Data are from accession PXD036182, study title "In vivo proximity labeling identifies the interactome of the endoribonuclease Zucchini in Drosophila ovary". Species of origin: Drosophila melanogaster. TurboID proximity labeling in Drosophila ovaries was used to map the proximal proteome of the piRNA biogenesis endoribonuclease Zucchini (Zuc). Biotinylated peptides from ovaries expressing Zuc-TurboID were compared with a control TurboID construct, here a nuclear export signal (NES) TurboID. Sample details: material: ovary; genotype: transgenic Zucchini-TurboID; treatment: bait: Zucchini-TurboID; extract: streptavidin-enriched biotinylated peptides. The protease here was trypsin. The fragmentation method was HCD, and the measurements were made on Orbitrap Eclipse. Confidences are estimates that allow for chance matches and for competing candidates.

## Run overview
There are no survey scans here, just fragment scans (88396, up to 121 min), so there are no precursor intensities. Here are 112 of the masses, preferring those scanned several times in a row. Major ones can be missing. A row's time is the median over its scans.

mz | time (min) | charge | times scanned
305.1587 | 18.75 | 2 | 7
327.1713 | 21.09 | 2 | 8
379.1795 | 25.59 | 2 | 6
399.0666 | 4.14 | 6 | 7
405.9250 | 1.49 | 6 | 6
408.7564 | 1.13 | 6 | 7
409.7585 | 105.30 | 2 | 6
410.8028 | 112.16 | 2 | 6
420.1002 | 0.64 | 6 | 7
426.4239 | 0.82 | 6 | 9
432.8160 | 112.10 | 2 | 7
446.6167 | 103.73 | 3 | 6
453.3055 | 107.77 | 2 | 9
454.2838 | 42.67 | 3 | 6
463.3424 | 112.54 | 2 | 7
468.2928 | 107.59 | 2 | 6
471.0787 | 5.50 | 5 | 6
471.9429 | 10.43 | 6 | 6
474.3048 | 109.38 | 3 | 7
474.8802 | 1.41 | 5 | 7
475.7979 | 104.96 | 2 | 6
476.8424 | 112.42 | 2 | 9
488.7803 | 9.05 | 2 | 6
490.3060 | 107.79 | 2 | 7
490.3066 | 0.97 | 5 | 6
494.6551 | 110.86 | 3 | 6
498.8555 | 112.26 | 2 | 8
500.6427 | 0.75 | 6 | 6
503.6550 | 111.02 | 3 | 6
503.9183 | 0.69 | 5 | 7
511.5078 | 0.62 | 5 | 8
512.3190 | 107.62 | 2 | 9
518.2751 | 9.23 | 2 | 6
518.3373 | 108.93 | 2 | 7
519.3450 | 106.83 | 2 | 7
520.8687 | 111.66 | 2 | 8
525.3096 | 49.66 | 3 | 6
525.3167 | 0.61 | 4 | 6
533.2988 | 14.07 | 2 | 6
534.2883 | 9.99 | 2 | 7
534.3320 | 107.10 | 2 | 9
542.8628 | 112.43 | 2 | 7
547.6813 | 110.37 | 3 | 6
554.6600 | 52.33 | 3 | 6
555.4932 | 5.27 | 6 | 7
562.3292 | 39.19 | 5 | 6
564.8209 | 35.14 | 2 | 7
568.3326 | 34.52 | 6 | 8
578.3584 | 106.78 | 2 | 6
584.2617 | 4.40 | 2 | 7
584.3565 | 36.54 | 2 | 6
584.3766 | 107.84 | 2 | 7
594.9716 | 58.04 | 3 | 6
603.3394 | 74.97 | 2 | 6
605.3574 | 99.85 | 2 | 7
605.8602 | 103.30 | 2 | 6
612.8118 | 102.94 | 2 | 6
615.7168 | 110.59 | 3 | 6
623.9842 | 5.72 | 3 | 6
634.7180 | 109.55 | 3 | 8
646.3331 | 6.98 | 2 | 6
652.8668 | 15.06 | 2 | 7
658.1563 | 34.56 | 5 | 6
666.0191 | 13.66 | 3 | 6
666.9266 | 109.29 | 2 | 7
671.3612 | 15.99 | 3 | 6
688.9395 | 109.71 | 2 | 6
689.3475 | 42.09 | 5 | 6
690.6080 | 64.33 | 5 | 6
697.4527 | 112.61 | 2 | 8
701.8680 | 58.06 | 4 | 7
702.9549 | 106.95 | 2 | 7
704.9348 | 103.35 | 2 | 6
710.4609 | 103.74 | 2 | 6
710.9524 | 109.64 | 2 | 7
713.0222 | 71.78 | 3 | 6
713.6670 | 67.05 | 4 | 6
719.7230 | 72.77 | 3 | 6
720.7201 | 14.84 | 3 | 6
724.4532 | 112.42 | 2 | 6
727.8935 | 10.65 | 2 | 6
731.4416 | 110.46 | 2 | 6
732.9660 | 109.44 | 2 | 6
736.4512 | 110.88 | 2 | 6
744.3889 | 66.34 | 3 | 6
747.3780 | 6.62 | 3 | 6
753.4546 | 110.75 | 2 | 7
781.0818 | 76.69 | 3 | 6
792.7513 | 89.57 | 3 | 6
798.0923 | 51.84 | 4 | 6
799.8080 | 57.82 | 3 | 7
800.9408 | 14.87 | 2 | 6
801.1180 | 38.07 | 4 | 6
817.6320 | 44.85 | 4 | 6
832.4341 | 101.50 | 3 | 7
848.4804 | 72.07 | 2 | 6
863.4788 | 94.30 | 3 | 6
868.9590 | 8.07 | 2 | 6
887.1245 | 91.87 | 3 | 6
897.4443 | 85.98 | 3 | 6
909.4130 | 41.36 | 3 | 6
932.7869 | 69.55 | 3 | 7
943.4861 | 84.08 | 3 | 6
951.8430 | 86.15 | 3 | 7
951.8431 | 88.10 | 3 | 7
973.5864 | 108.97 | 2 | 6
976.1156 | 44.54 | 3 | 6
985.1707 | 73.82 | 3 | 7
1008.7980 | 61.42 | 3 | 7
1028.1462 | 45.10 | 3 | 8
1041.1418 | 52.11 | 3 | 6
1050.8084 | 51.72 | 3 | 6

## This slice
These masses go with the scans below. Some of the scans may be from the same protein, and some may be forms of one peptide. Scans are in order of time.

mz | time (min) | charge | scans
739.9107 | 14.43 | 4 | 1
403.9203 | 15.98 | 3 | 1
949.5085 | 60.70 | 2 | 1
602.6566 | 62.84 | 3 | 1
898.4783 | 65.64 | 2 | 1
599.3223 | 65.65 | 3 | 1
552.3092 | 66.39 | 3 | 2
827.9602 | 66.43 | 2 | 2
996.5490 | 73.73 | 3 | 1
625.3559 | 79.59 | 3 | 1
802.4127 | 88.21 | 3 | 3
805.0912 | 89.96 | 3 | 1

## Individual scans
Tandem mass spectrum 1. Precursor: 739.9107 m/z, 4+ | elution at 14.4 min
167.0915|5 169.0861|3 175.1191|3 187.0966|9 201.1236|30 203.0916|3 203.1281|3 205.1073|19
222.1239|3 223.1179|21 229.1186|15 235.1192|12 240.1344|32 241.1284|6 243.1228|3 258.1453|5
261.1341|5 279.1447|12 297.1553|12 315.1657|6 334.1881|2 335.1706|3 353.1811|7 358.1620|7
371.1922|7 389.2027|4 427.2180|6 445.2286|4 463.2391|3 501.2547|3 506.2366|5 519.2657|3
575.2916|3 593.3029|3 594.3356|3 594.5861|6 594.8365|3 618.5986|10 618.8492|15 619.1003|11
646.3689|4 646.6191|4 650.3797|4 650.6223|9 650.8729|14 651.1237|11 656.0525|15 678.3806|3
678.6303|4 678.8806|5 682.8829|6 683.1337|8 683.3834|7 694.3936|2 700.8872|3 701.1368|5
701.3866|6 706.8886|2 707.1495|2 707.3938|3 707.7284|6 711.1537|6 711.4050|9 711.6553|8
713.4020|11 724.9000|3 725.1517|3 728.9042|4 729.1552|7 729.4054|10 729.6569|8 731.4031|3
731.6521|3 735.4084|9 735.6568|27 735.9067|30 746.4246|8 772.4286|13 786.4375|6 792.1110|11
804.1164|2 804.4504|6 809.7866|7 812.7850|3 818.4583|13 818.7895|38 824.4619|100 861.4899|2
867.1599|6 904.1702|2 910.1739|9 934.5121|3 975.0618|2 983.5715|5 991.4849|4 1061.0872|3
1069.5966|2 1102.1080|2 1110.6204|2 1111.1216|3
Peptide call: DIEKPHVGDSASVHRIRITLTSRNVR
Certainty: fairly high, 90%
Source protein: Small ribosomal subunit protein uS10 (RpS20, P55828)
Annotated peaks:
175.1191,y1
201.1236,a2
229.1186,b2
235.1192,b4-NH3++
240.1344,ASV-H2O internal
258.1453,ASV internal
334.1881,PHV internal
358.1620,b3
506.2366,PHVGD internal
650.6223,y23++++
650.8729,y23++++ 13C
651.1237,y23++++ 13C2
656.0525,y17+++
682.8829,y24++++
683.1337,y24++++ 13C
683.3834,y24++++ 13C2
694.3936,y18+++
711.1537,y25++++
711.4050,y25++++ 13C
711.6553,y25++++ 13C2
713.4020,y19+++
735.4084,prec-H2O++++
735.6568,prec-NH3++++
735.9067,prec-NH3++++ 13C
746.4246,y20+++
792.1110,y21+++
824.4619,y22+++
867.1599,y23+++
910.1739,y24+++
975.0618,y17-NH3++
983.5715,y17++
991.4849,b9
1061.0872,y19-NH3++
1069.5966,y19++
1110.6204,y20-NH3++
1111.1216,y20-NH3++ 13C

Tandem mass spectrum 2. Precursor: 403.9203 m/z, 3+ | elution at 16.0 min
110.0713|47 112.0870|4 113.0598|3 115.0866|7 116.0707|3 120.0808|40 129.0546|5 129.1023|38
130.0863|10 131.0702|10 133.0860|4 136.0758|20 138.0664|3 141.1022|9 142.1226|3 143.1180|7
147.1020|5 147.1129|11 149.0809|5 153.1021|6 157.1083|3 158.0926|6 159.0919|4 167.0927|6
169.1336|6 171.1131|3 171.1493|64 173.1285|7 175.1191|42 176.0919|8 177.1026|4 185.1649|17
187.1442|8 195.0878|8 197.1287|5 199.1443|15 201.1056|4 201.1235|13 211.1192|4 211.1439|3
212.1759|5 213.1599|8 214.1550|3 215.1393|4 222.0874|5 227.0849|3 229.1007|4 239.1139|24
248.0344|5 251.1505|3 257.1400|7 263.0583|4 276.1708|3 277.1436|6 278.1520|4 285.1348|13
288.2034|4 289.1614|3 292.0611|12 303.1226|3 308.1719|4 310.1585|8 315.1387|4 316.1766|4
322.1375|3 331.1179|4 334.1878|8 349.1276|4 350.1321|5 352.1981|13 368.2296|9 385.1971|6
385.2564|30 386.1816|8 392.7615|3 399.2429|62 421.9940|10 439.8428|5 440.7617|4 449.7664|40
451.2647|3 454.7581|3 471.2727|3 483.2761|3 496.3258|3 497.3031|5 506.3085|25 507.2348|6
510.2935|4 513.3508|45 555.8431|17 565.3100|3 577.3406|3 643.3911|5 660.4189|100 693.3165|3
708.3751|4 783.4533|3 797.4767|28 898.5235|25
Peptide call: VVITHFKPIR
Certainty: high, 99%
Source protein: Ribosome biogenesis protein BOP1 homolog (CG5033, Q7K0Y1)
Annotated peaks:
110.0713,immonium H
112.0870,immonium R-NH3
120.0808,immonium F
157.1083,y1-H2O
158.0926,y1-NH3
171.1493,a2
175.1191,y1
185.1649,VI-CO internal
187.1442,IT-CO internal
197.1287,IT-H2O internal
199.1443,b2
211.1192,TH-CO internal
211.1439,PI internal
213.1599,VI internal
215.1393,IT internal
239.1139,TH internal
257.1400,HF-CO internal
276.1708,FK internal
285.1348,HF internal
288.2034,y2
334.1878,ITH-H2O internal
352.1981,ITH internal
368.2296,y3-NH3
385.2564,y3
386.1816,THF internal
399.2429,y6++
440.7617,y7-H2O++
449.7664,y7++
451.2647,VITH internal
496.3258,y4-NH3
497.3031,y8-H2O++
506.3085,y8++
513.3508,y4
555.8431,y9++
643.3911,y5-NH3
660.4189,y5
797.4767,y6
898.5235,y7

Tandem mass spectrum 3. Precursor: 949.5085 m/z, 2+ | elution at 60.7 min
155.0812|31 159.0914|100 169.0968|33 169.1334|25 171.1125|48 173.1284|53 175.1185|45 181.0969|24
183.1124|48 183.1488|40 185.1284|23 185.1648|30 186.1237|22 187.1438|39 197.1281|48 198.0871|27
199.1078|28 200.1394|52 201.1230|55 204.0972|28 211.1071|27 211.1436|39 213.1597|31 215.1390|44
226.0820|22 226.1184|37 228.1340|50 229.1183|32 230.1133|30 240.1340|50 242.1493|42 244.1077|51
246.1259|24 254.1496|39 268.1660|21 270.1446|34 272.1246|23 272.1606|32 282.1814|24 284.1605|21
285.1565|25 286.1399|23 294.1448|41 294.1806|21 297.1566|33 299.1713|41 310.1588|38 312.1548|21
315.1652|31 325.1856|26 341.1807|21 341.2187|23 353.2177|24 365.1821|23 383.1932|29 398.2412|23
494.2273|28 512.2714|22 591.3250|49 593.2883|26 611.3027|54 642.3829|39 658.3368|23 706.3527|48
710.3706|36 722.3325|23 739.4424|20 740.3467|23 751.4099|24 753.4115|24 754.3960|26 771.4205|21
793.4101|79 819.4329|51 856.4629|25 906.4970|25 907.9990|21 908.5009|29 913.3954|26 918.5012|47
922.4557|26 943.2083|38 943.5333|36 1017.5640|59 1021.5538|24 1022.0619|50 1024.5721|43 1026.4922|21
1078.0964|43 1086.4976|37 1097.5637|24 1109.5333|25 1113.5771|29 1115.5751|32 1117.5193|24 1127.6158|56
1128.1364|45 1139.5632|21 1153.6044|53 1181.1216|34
Peptide call: ITSINIEPGVEVEVTIAN
Certainty: fairly high, 90%
Source protein: Small ribosomal subunit protein uS10 (RpS20, P55828)
Annotated peaks:
187.1438,a2
197.1281,b2-H2O
204.0972,y2
215.1390,b2
284.1605,b3-H2O
299.1713,y3-H2O
512.2714,b5-NH3
642.3829,b6
753.4115,b7-H2O
754.3960,b7-NH3
771.4205,b7
1024.5721,b10
1127.6158,y11
1153.6044,b11

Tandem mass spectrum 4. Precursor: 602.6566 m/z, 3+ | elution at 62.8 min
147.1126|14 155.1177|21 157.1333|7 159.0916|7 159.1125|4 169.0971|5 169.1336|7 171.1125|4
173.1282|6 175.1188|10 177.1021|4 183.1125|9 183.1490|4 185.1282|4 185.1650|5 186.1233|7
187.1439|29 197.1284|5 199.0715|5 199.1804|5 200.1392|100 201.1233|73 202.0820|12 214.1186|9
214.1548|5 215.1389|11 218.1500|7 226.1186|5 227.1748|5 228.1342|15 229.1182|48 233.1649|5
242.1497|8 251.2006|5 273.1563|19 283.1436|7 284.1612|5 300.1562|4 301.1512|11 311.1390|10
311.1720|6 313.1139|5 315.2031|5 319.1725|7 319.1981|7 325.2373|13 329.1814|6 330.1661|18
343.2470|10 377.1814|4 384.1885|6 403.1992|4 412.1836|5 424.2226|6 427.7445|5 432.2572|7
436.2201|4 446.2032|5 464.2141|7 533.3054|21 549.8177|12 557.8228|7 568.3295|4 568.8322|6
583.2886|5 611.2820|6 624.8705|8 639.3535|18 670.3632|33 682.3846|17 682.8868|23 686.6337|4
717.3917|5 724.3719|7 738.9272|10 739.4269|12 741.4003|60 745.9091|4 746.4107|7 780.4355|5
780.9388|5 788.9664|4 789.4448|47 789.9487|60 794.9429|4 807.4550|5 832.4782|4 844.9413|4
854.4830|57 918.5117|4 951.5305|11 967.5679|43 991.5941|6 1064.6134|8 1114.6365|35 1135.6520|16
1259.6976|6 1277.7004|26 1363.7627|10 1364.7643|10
Peptide call: VESGGVYFLIAHTLGSR
Certainty: high, 99%
Source protein: Solute carrier family 12 member 8 (EG:8D8.3, O46100)
Annotated peaks:
175.1188,y1
201.1233,a2
202.0820,SGG internal
214.1186,GGV internal
229.1182,b2
301.1512,SGGV internal
319.1725,y3
377.1814,GGVY internal
412.1836,b5-H2O
424.2226,YFL internal
427.7445,y8++
432.2572,y4
533.3054,y5
557.8228,y10++
639.3535,y11++
670.3632,y6
717.3917,y13++
724.3719,y7-NH3
741.4003,y7
745.9091,y14++
746.4107,y14++ 13C
844.9413,y16-H2O++
854.4830,y8
967.5679,y9
1114.6365,y10
1259.6976,y11-H2O
1277.7004,y11

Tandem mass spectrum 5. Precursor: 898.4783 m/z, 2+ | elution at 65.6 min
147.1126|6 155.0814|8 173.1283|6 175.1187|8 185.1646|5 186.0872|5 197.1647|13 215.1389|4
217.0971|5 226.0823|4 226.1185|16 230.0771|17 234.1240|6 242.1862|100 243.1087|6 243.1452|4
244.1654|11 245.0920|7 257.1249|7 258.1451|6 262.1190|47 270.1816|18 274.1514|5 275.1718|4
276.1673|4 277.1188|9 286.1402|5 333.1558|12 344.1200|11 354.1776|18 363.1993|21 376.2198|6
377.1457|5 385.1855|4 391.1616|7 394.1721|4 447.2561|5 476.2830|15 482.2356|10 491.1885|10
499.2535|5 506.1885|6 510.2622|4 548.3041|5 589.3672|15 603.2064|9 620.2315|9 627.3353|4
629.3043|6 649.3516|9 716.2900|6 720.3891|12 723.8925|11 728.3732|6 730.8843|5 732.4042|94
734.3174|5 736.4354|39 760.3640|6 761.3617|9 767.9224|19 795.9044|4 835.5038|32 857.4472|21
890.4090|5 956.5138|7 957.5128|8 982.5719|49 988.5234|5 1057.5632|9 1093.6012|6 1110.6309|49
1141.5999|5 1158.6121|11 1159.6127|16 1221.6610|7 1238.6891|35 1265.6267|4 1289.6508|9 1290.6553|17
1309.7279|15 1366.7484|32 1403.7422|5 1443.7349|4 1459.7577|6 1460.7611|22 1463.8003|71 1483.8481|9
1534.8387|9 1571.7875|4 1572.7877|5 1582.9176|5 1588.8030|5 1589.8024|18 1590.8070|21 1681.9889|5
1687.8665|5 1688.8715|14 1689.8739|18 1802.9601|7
Peptide call: FNAPGAQQFVFLLSTR
Certainty: high, 99%
Source protein: Chromodomain-helicase-DNA-binding protein Mi-2 homolog (Mi-2, O97159)
Annotated peaks:
155.0814,PG internal
175.1187,y1
186.0872,NA internal
226.1185,APG internal
234.1240,a2
245.0920,b2-NH3
262.1190,b2
276.1673,y2
333.1558,b3
354.1776,PGAQ internal
363.1993,y3
476.2830,y4
589.3672,y5
629.3043,PGAQQF internal
723.8925,y13-NH3++
732.4042,y13++
736.4354,y6
767.9224,y14++
835.5038,y7
982.5719,y8
1093.6012,y9-NH3
1110.6309,y9
1221.6610,y10-NH3
1238.6891,y10
1309.7279,y11
1366.7484,y12
1463.8003,y13
1534.8387,y14
Likely also present: AANQPESTIVVVGTVTDDARLLVVPK/3 at m/z 898.17, with y1 147.1126, y2 244.1654, b3 257.1249, b4 385.1855, b5 482.2356, y14 1483.8481, y15 1582.9176, y16 1681.9889

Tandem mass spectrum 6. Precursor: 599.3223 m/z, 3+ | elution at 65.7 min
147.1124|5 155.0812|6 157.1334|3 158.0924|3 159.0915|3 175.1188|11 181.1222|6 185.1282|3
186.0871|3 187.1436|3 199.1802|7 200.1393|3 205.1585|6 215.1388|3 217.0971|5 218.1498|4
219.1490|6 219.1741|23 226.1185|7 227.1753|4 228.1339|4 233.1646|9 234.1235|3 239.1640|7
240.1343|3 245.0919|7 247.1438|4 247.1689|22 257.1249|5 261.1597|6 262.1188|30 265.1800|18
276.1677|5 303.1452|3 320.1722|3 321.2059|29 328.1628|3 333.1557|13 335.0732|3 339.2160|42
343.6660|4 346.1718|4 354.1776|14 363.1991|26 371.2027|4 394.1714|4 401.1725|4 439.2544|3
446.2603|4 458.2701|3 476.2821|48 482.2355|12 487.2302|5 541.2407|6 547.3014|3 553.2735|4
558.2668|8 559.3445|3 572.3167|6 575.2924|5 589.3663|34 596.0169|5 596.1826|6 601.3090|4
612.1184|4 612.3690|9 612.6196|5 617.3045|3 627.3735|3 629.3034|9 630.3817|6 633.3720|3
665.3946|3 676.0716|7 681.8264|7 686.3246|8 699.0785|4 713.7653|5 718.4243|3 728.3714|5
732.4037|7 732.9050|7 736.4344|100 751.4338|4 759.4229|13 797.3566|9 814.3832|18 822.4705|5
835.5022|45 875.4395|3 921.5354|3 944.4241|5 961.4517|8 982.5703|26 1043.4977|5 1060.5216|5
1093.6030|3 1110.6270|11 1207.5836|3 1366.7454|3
Same neutral mass as scan 5, in a different charge state and at about the same time. Recurring here: that scan's y4, y5, y6, y7, y8, y9, y12 and y13++.
Peptide call: FNAPGAQQFVFLLSTR
Certainty: high, 99%
Source protein: Chromodomain-helicase-DNA-binding protein Mi-2 homolog (Mi-2, O97159)
Annotated peaks:
155.0812,PG internal
158.0924,y1-NH3
175.1188,y1
186.0871,NA internal
199.1802,LL-CO internal
219.1490,FV-CO internal
226.1185,APG internal
227.1753,LL internal
233.1646,FL-CO internal
234.1235,a2
245.0919,b2-NH3
247.1438,FV internal
257.1249,QQ internal
261.1597,FL internal
262.1188,b2
276.1677,y2
328.1628,AQQ internal
333.1557,b3
346.1718,y3-NH3
354.1776,PGAQ internal
363.1991,y3
458.2701,y4-H2O
476.2821,y4
482.2355,PGAQQ internal
487.2302,b5
541.2407,b6-NH3
547.3014,y9-NH3++
558.2668,b6
589.3663,y5
629.3034,PGAQQF internal
686.3246,b7
718.4243,y6-H2O
732.4037,y13++
732.9050,y13++ 13C
736.4344,y6
797.3566,b8-NH3
814.3832,b8
835.5022,y7
944.4241,b9-NH3
961.4517,b9
982.5703,y8
1043.4977,b10-NH3
1060.5216,b10
1093.6030,y9-NH3
1110.6270,y9
1207.5836,b11
1366.7454,y12

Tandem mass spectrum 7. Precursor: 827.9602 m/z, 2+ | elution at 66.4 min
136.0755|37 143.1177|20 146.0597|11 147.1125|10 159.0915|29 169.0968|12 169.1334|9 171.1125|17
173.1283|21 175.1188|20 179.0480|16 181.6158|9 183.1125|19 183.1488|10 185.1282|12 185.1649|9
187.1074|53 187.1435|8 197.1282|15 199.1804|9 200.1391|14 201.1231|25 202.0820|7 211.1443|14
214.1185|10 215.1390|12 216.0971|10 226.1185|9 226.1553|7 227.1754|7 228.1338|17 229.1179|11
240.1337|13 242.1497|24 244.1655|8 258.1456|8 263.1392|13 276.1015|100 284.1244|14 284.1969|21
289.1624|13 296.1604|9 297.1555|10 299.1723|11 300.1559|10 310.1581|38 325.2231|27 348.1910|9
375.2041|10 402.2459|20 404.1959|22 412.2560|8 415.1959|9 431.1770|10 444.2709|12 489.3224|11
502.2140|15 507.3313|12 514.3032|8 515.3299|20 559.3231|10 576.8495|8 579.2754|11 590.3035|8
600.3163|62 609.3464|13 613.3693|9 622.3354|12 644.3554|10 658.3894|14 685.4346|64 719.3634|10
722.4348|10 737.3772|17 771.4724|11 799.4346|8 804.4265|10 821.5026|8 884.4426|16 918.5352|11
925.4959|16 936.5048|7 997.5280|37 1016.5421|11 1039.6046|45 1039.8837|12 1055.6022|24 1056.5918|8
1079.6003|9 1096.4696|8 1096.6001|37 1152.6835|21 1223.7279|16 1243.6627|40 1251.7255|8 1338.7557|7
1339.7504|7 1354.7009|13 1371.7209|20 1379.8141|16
Peptide call: GLIQFVLFHPVKPC[Carbamidomethyl]
Certainty: high, 99%
Source protein: Ribosome biogenesis protein BOP1 homolog (CG5033, Q7K0Y1)
Annotated peaks:
143.1177,a2
171.1125,b2
179.0480,y1
276.1015,y2
284.1969,b3
325.2231,PVK internal
375.2041,QFV internal
404.1959,y3
412.2560,b4
559.3231,b5
600.3163,y5
622.3354,y10++
658.3894,b6
737.3772,y6
771.4724,b7
884.4426,y7
918.5352,b8
997.5280,y8
1055.6022,b9
1096.6001,y9
1223.7279,a11
1243.6627,y10
1251.7255,b11
1354.7009,y11-NH3
1371.7209,y11
1379.8141,b12

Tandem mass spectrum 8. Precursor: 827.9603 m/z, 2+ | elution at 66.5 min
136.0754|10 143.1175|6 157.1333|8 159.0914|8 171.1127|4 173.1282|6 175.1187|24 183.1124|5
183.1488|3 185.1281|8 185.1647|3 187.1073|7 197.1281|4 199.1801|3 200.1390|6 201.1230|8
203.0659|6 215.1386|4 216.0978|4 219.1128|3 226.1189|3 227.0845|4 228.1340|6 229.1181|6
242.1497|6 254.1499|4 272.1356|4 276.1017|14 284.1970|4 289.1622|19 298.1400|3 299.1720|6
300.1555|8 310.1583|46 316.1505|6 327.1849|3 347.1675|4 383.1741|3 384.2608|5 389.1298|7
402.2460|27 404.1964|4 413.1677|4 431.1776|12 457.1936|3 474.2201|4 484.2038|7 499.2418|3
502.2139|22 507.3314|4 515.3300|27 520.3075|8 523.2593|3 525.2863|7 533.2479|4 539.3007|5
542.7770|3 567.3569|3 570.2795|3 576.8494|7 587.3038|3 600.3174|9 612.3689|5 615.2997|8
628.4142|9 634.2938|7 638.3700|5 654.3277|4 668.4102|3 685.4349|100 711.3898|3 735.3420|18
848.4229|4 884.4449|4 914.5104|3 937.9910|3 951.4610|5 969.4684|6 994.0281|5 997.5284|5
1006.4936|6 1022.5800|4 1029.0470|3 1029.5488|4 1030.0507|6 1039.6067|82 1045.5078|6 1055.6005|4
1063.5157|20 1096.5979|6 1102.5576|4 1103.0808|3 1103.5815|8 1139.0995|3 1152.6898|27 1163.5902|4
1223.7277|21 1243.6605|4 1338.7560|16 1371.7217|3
Same precursor as scan 7 and at about the same time. Recurring here: that scan's y2, y3, y5, y7, y8, y9, y10 and y11.
Peptide call: GLIQFVLFHPVKPC[Carbamidomethyl]
Certainty: medium, 80%
Source protein: Ribosome biogenesis protein BOP1 homolog (CG5033, Q7K0Y1), if the peptide is right
Annotated peaks:
143.1175,a2
171.1127,b2
276.1017,y2
284.1970,b3
404.1964,y3
600.3174,y5
884.4449,y7
997.5284,y8
1055.6005,b9
1096.5979,y9
1243.6605,y10
1371.7217,y11

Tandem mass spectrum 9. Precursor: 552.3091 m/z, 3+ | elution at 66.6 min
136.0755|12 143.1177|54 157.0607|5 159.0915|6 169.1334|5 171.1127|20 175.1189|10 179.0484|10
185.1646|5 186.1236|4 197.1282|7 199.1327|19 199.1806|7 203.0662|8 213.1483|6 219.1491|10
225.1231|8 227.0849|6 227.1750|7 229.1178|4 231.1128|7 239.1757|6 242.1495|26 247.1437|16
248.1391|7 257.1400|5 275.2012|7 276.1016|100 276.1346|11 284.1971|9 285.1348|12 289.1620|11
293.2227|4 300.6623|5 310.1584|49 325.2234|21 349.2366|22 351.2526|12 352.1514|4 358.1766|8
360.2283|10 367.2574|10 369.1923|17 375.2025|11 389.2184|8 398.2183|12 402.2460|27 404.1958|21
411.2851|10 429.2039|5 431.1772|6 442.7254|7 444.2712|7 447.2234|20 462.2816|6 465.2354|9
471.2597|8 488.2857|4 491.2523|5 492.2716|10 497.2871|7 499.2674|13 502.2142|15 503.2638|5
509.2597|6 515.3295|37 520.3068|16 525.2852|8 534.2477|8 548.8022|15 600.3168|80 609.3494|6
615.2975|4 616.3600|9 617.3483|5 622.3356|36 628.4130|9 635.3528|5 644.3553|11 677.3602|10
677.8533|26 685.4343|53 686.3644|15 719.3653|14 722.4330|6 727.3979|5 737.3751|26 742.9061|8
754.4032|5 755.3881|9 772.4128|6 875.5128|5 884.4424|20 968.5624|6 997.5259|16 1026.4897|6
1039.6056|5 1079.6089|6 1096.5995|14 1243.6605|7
The same neutral mass as scan 7, in a different charge state and at about the same time. Recurring here: that scan's y3, y5, y6, y7, y8, y9, y10 and y10++.
Peptide call: GLIQFVLFHPVKPC[Carbamidomethyl]
Certainty: high, 99%
Source protein: Ribosome biogenesis protein BOP1 homolog (CG5033, Q7K0Y1)
Annotated peaks:
143.1177,a2
171.1127,b2
179.0484,y1
276.1016,y2
284.1971,b3
300.6623,y5++
325.2234,PVK internal
360.2283,FVL internal
369.1923,y6++
375.2025,QFV internal
389.2184,IQF internal
398.2183,LFH internal
404.1958,y3
442.7254,y7++
462.2816,HPVK internal
488.2857,IQFV internal
497.2871,VLFH internal
499.2674,y8++
503.2638,y4
548.8022,y9++
600.3168,y5
622.3356,y10++
677.8533,y11-NH3++
686.3644,y11++
737.3751,y6
742.9061,y12++
884.4424,y7
997.5259,y8
1096.5995,y9
1243.6605,y10

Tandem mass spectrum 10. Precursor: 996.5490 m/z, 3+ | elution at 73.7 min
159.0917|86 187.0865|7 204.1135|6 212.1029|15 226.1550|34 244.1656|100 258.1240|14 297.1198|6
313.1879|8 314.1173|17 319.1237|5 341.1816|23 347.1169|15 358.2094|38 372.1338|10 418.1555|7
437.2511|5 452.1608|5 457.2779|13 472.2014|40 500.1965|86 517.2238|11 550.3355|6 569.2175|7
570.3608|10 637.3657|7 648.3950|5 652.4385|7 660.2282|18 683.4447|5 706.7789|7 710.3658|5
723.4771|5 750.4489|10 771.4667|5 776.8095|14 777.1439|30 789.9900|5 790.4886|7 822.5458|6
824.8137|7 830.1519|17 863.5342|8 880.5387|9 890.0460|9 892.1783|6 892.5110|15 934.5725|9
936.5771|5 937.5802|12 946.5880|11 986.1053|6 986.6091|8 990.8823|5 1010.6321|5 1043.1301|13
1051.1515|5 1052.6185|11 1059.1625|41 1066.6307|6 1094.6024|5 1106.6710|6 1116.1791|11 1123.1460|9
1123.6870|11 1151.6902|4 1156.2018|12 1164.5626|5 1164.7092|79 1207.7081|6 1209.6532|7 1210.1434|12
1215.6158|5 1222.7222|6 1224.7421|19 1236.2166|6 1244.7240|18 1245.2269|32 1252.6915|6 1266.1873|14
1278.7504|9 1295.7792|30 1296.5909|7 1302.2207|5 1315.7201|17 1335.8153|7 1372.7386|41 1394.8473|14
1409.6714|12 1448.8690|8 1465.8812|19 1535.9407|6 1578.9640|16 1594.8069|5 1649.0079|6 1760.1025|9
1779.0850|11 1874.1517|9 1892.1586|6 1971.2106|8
Peptide call: C[Pyro-carbamidomethyl]VAWC[Carbamidomethyl]PNPKLSIIAVATGNRLLLVNPK
Certainty: medium, 70%
Source protein: Ribosome biogenesis protein BOP1 homolog (CG5033, Q7K0Y1), if the peptide is right
Annotated peaks:
159.0917,immonium W
212.1029,PN internal
226.1550,y2-H2O
244.1656,y2
258.1240,AW internal
314.1173,b3
319.1237,WC[Carbamidomethyl]-CO internal
341.1816,y3-NH3
347.1169,WC[Carbamidomethyl] internal
358.2094,y3
372.1338,C[Carbamidomethyl]PN internal
418.1555,AWC[Carbamidomethyl] internal
437.2511,PNPK internal
457.2779,y4
472.2014,a4
500.1965,b4
517.2238,VAWC[Carbamidomethyl] internal
550.3355,PNPKL internal
570.3608,y5
637.3657,PNPKLS internal
648.3950,y12++
652.4385,PKLSII internal
660.2282,b5
683.4447,y6
789.9900,y15++
790.4886,y15++ 13C
890.0460,y17++
892.1783,y24+++
892.5110,y24+++ 13C
937.5802,y18-H2O++
946.5880,y18++
990.8823,prec-NH3+++
1010.6321,y19++
1059.1625,y20++
1106.6710,y10-NH3
1116.1791,y21++
1123.6870,y10
1156.2018,y22-NH3++
1164.7092,y22++
1207.7081,y11-NH3
1209.6532,b22++
1224.7421,y11
1236.2166,y23-NH3++
1244.7240,y23++
1245.2269,y23++ 13C
1266.1873,b23++
1278.7504,y12-NH3
1295.7792,y12
1296.5909,b11
1315.7201,b24++
1372.7386,b25++
1394.8473,y13
1409.6714,b12
1448.8690,y14-NH3
1465.8812,y14
1578.9640,y15
1779.0850,y17
1874.1517,y18-H2O
1892.1586,y18

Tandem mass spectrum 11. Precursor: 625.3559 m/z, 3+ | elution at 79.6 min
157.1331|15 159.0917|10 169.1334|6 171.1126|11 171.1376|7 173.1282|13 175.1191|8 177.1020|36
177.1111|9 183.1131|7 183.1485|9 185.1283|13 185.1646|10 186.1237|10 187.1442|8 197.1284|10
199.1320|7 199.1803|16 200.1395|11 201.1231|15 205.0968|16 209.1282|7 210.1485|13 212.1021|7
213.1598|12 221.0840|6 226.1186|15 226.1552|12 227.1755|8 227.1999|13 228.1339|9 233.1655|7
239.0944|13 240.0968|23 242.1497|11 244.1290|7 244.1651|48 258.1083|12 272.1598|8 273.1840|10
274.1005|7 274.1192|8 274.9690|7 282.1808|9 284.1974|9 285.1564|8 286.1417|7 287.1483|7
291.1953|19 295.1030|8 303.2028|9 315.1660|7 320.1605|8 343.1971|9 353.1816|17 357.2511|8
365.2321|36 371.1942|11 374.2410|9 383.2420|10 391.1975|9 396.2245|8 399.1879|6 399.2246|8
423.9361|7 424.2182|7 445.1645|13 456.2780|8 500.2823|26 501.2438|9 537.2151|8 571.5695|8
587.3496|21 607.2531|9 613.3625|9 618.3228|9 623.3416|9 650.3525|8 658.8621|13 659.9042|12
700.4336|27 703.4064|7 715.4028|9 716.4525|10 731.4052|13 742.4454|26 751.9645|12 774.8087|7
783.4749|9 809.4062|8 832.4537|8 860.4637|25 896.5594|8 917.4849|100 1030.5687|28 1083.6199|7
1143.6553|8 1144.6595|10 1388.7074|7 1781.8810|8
Peptide call: GFATAAVLLLGC[Carbamidomethyl]INVAGVK
Certainty: high, 99%
Source protein: Solute carrier family 12 member 8 (EG:8D8.3, O46100)
Annotated peaks:
177.1020,a2
205.0968,b2
226.1186,ATA-H2O internal
228.1339,VAG internal
242.1497,AAV internal
244.1290,ATA internal
284.1974,AVL internal
285.1564,NVA internal
303.2028,y3
315.1660,ATAA internal
320.1605,FAT internal
343.1971,TAAV internal
374.2410,y4
391.1975,FATA internal
456.2780,y5-NH3
501.2438,b6-H2O
587.3496,y6
618.3228,b7
700.4336,y7
731.4052,b8
860.4637,y8
917.4849,y9
1030.5687,y10
1143.6553,y11
1144.6595,y11 13C

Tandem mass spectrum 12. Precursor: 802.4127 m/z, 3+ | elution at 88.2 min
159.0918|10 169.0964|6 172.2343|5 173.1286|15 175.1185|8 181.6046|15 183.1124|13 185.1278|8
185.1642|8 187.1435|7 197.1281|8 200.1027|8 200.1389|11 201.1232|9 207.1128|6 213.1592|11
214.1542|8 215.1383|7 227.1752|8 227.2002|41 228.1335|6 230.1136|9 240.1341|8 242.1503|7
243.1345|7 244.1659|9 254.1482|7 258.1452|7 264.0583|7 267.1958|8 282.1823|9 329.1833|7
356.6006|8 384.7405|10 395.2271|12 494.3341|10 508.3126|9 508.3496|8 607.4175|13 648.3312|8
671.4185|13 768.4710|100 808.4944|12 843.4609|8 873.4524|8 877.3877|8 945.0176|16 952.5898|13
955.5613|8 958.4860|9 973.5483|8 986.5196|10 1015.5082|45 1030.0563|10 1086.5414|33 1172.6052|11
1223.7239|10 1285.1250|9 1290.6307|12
Peptide call: VPALILSNFC[Carbamidomethyl]GFAGDFSTIFTK
Certainty: high, 99%
Source protein: RE03738p (CG6231, Q8SX51)
Annotated peaks:
197.1281,b2
282.1823,PAL internal
395.2271,y3
494.3341,b5
508.3126,y4
508.3496,PALIL internal
607.4175,b6
808.4944,b8
843.4609,y7
955.5613,b9
958.4860,y8
1015.5082,y9
1086.5414,y10
1172.6052,b11
1290.6307,y12

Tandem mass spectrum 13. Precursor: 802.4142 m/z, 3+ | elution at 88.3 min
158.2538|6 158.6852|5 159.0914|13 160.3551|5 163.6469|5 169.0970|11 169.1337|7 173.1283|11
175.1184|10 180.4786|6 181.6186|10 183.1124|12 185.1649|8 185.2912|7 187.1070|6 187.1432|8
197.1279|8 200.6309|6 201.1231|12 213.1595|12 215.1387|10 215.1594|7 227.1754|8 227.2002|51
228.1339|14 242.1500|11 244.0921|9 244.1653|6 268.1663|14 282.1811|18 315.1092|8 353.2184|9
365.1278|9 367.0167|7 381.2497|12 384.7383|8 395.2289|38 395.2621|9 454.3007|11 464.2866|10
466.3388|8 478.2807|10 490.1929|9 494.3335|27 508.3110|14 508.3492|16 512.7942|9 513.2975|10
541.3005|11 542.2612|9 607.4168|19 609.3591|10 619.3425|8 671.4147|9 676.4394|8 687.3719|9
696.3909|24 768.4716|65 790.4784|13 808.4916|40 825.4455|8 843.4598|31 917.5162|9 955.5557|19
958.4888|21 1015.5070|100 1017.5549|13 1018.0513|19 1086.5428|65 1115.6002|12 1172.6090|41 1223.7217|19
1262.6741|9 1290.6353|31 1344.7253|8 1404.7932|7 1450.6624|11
The same precursor as scan 12 and at about the same time. Shared peaks include scan 12's b11, y3, y4, y7, y8, y9, y10 and y12.
Peptide call: VPALILSNFC[Carbamidomethyl]GFAGDFSTIFTK
Certainty: high, 98%
Source protein: RE03738p (CG6231, Q8SX51)
Annotated peaks:
169.0970,PA internal
169.1337,a2
173.1283,LS-CO internal
183.1124,LS-H2O internal
187.1432,TI-CO internal
197.1279,b2
201.1231,LS internal
215.1387,TI internal
227.1754,LI internal
244.0921,AGD internal
268.1663,b3
282.1811,PAL internal
365.1278,FC[Carbamidomethyl]G internal
381.2497,b4
395.2289,y3
395.2621,PALI internal
466.3388,a5
494.3335,b5
508.3110,y4
508.3492,PALIL internal
607.4168,b6
609.3591,y5
676.4394,b7-H2O
696.3909,y6
790.4784,b8-H2O
808.4916,b8
825.4455,y7-H2O
843.4598,y7
955.5557,b9
958.4888,y8
1015.5070,y9
1086.5428,y10
1115.6002,b10
1172.6090,b11
1290.6353,y12
1450.6624,y13

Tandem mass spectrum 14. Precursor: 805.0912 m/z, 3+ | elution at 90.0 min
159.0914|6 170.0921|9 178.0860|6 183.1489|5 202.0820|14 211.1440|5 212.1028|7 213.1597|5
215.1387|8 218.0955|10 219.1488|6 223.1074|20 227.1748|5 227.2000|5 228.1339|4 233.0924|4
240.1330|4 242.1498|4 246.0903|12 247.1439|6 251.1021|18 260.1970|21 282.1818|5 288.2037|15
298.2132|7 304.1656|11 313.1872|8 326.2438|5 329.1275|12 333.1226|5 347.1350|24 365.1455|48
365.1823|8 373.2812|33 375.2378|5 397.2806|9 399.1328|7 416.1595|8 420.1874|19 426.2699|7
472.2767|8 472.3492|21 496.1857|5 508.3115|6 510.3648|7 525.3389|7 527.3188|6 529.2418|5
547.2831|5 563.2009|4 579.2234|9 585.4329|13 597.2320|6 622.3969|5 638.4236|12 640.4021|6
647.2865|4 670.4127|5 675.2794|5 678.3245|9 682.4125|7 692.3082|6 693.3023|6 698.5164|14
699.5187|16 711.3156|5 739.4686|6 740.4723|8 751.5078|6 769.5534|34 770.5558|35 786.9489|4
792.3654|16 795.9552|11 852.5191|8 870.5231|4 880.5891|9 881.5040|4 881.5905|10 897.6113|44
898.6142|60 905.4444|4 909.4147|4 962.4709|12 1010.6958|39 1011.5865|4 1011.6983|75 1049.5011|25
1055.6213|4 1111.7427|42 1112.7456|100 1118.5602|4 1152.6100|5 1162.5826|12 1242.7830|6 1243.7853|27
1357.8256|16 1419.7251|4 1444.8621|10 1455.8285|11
Peptide call: VFGVFFPTVTGVLSGINMSGDLR
Certainty: fairly high, 90%
Source protein: Solute carrier family 12 member 8 (EG:8D8.3, O46100)
Annotated peaks:
219.1488,a2
247.1439,b2
288.2037,y2
304.1656,b3
547.2831,y5
678.3245,y6
792.3654,y7
905.4444,y8
962.4709,y9
1049.5011,y10
1152.6100,b11
1162.5826,y11
1419.7251,y14
Likely also present: YSNMTLQALLVLLK/2 at m/z 803.97, with b2 251.1021, y2 260.1970, b3 365.1455, y3 373.2812, y4 472.3492, b4 496.1857, y5 585.4329, b5 597.2320, y6 698.5164, y7 769.5534, y8 897.6113, b8 909.4147, y9 1010.6958, y10 1111.7427, y11 1242.7830

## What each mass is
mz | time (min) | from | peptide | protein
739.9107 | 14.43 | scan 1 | DIEKPHVGDSASVHRIRITLTSRNVR | RpS20
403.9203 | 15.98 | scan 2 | VVITHFKPIR | CG5033
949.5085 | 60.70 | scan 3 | ITSINIEPGVEVEVTIAN | RpS20
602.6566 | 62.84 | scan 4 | VESGGVYFLIAHTLGSR | EG:8D8.3
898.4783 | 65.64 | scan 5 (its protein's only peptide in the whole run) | FNAPGAQQFVFLLSTR | Mi-2 (rests on one peptide)
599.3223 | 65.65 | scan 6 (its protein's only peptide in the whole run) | FNAPGAQQFVFLLSTR | Mi-2 (rests on one peptide)
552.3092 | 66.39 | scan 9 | GLIQFVLFHPVKPC[Carbamidomethyl] | CG5033
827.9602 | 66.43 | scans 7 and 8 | GLIQFVLFHPVKPC[Carbamidomethyl] | CG5033
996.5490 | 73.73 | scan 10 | C[Pyro-carbamidomethyl]VAWC[Carbamidomethyl]PNPKLSIIAVATGNRLLLVNPK (uncertain) | CG5033, if the peptide is right
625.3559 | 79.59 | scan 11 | GFATAAVLLLGC[Carbamidomethyl]INVAGVK | EG:8D8.3
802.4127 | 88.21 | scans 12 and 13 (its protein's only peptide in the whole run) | VPALILSNFC[Carbamidomethyl]GFAGDFSTIFTK | RE03738p (Q8SX51) (rests on one peptide)
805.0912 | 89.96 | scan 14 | VFGVFFPTVTGVLSGINMSGDLR | EG:8D8.3

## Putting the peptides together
- Scans 1 and 3: 2 peptides of Small ribosomal subunit protein uS10 (RpS20, P55828). These scans cover residues 7-32 and 103-120 of its 120 residues.
- Scans 2, 7 and 9: 2 peptides of Ribosome biogenesis protein BOP1 homolog (CG5033, Q7K0Y1). These scans cover residues 567-576 and 618-631 of its 784 residues. Scans 8 and 10 may belong here too.
- Scans 4, 11 and 14: 3 peptides of Solute carrier family 12 member 8 (EG:8D8.3, O46100). These scans cover residues 154-170, 213-231 and 289-311 of its 712 residues.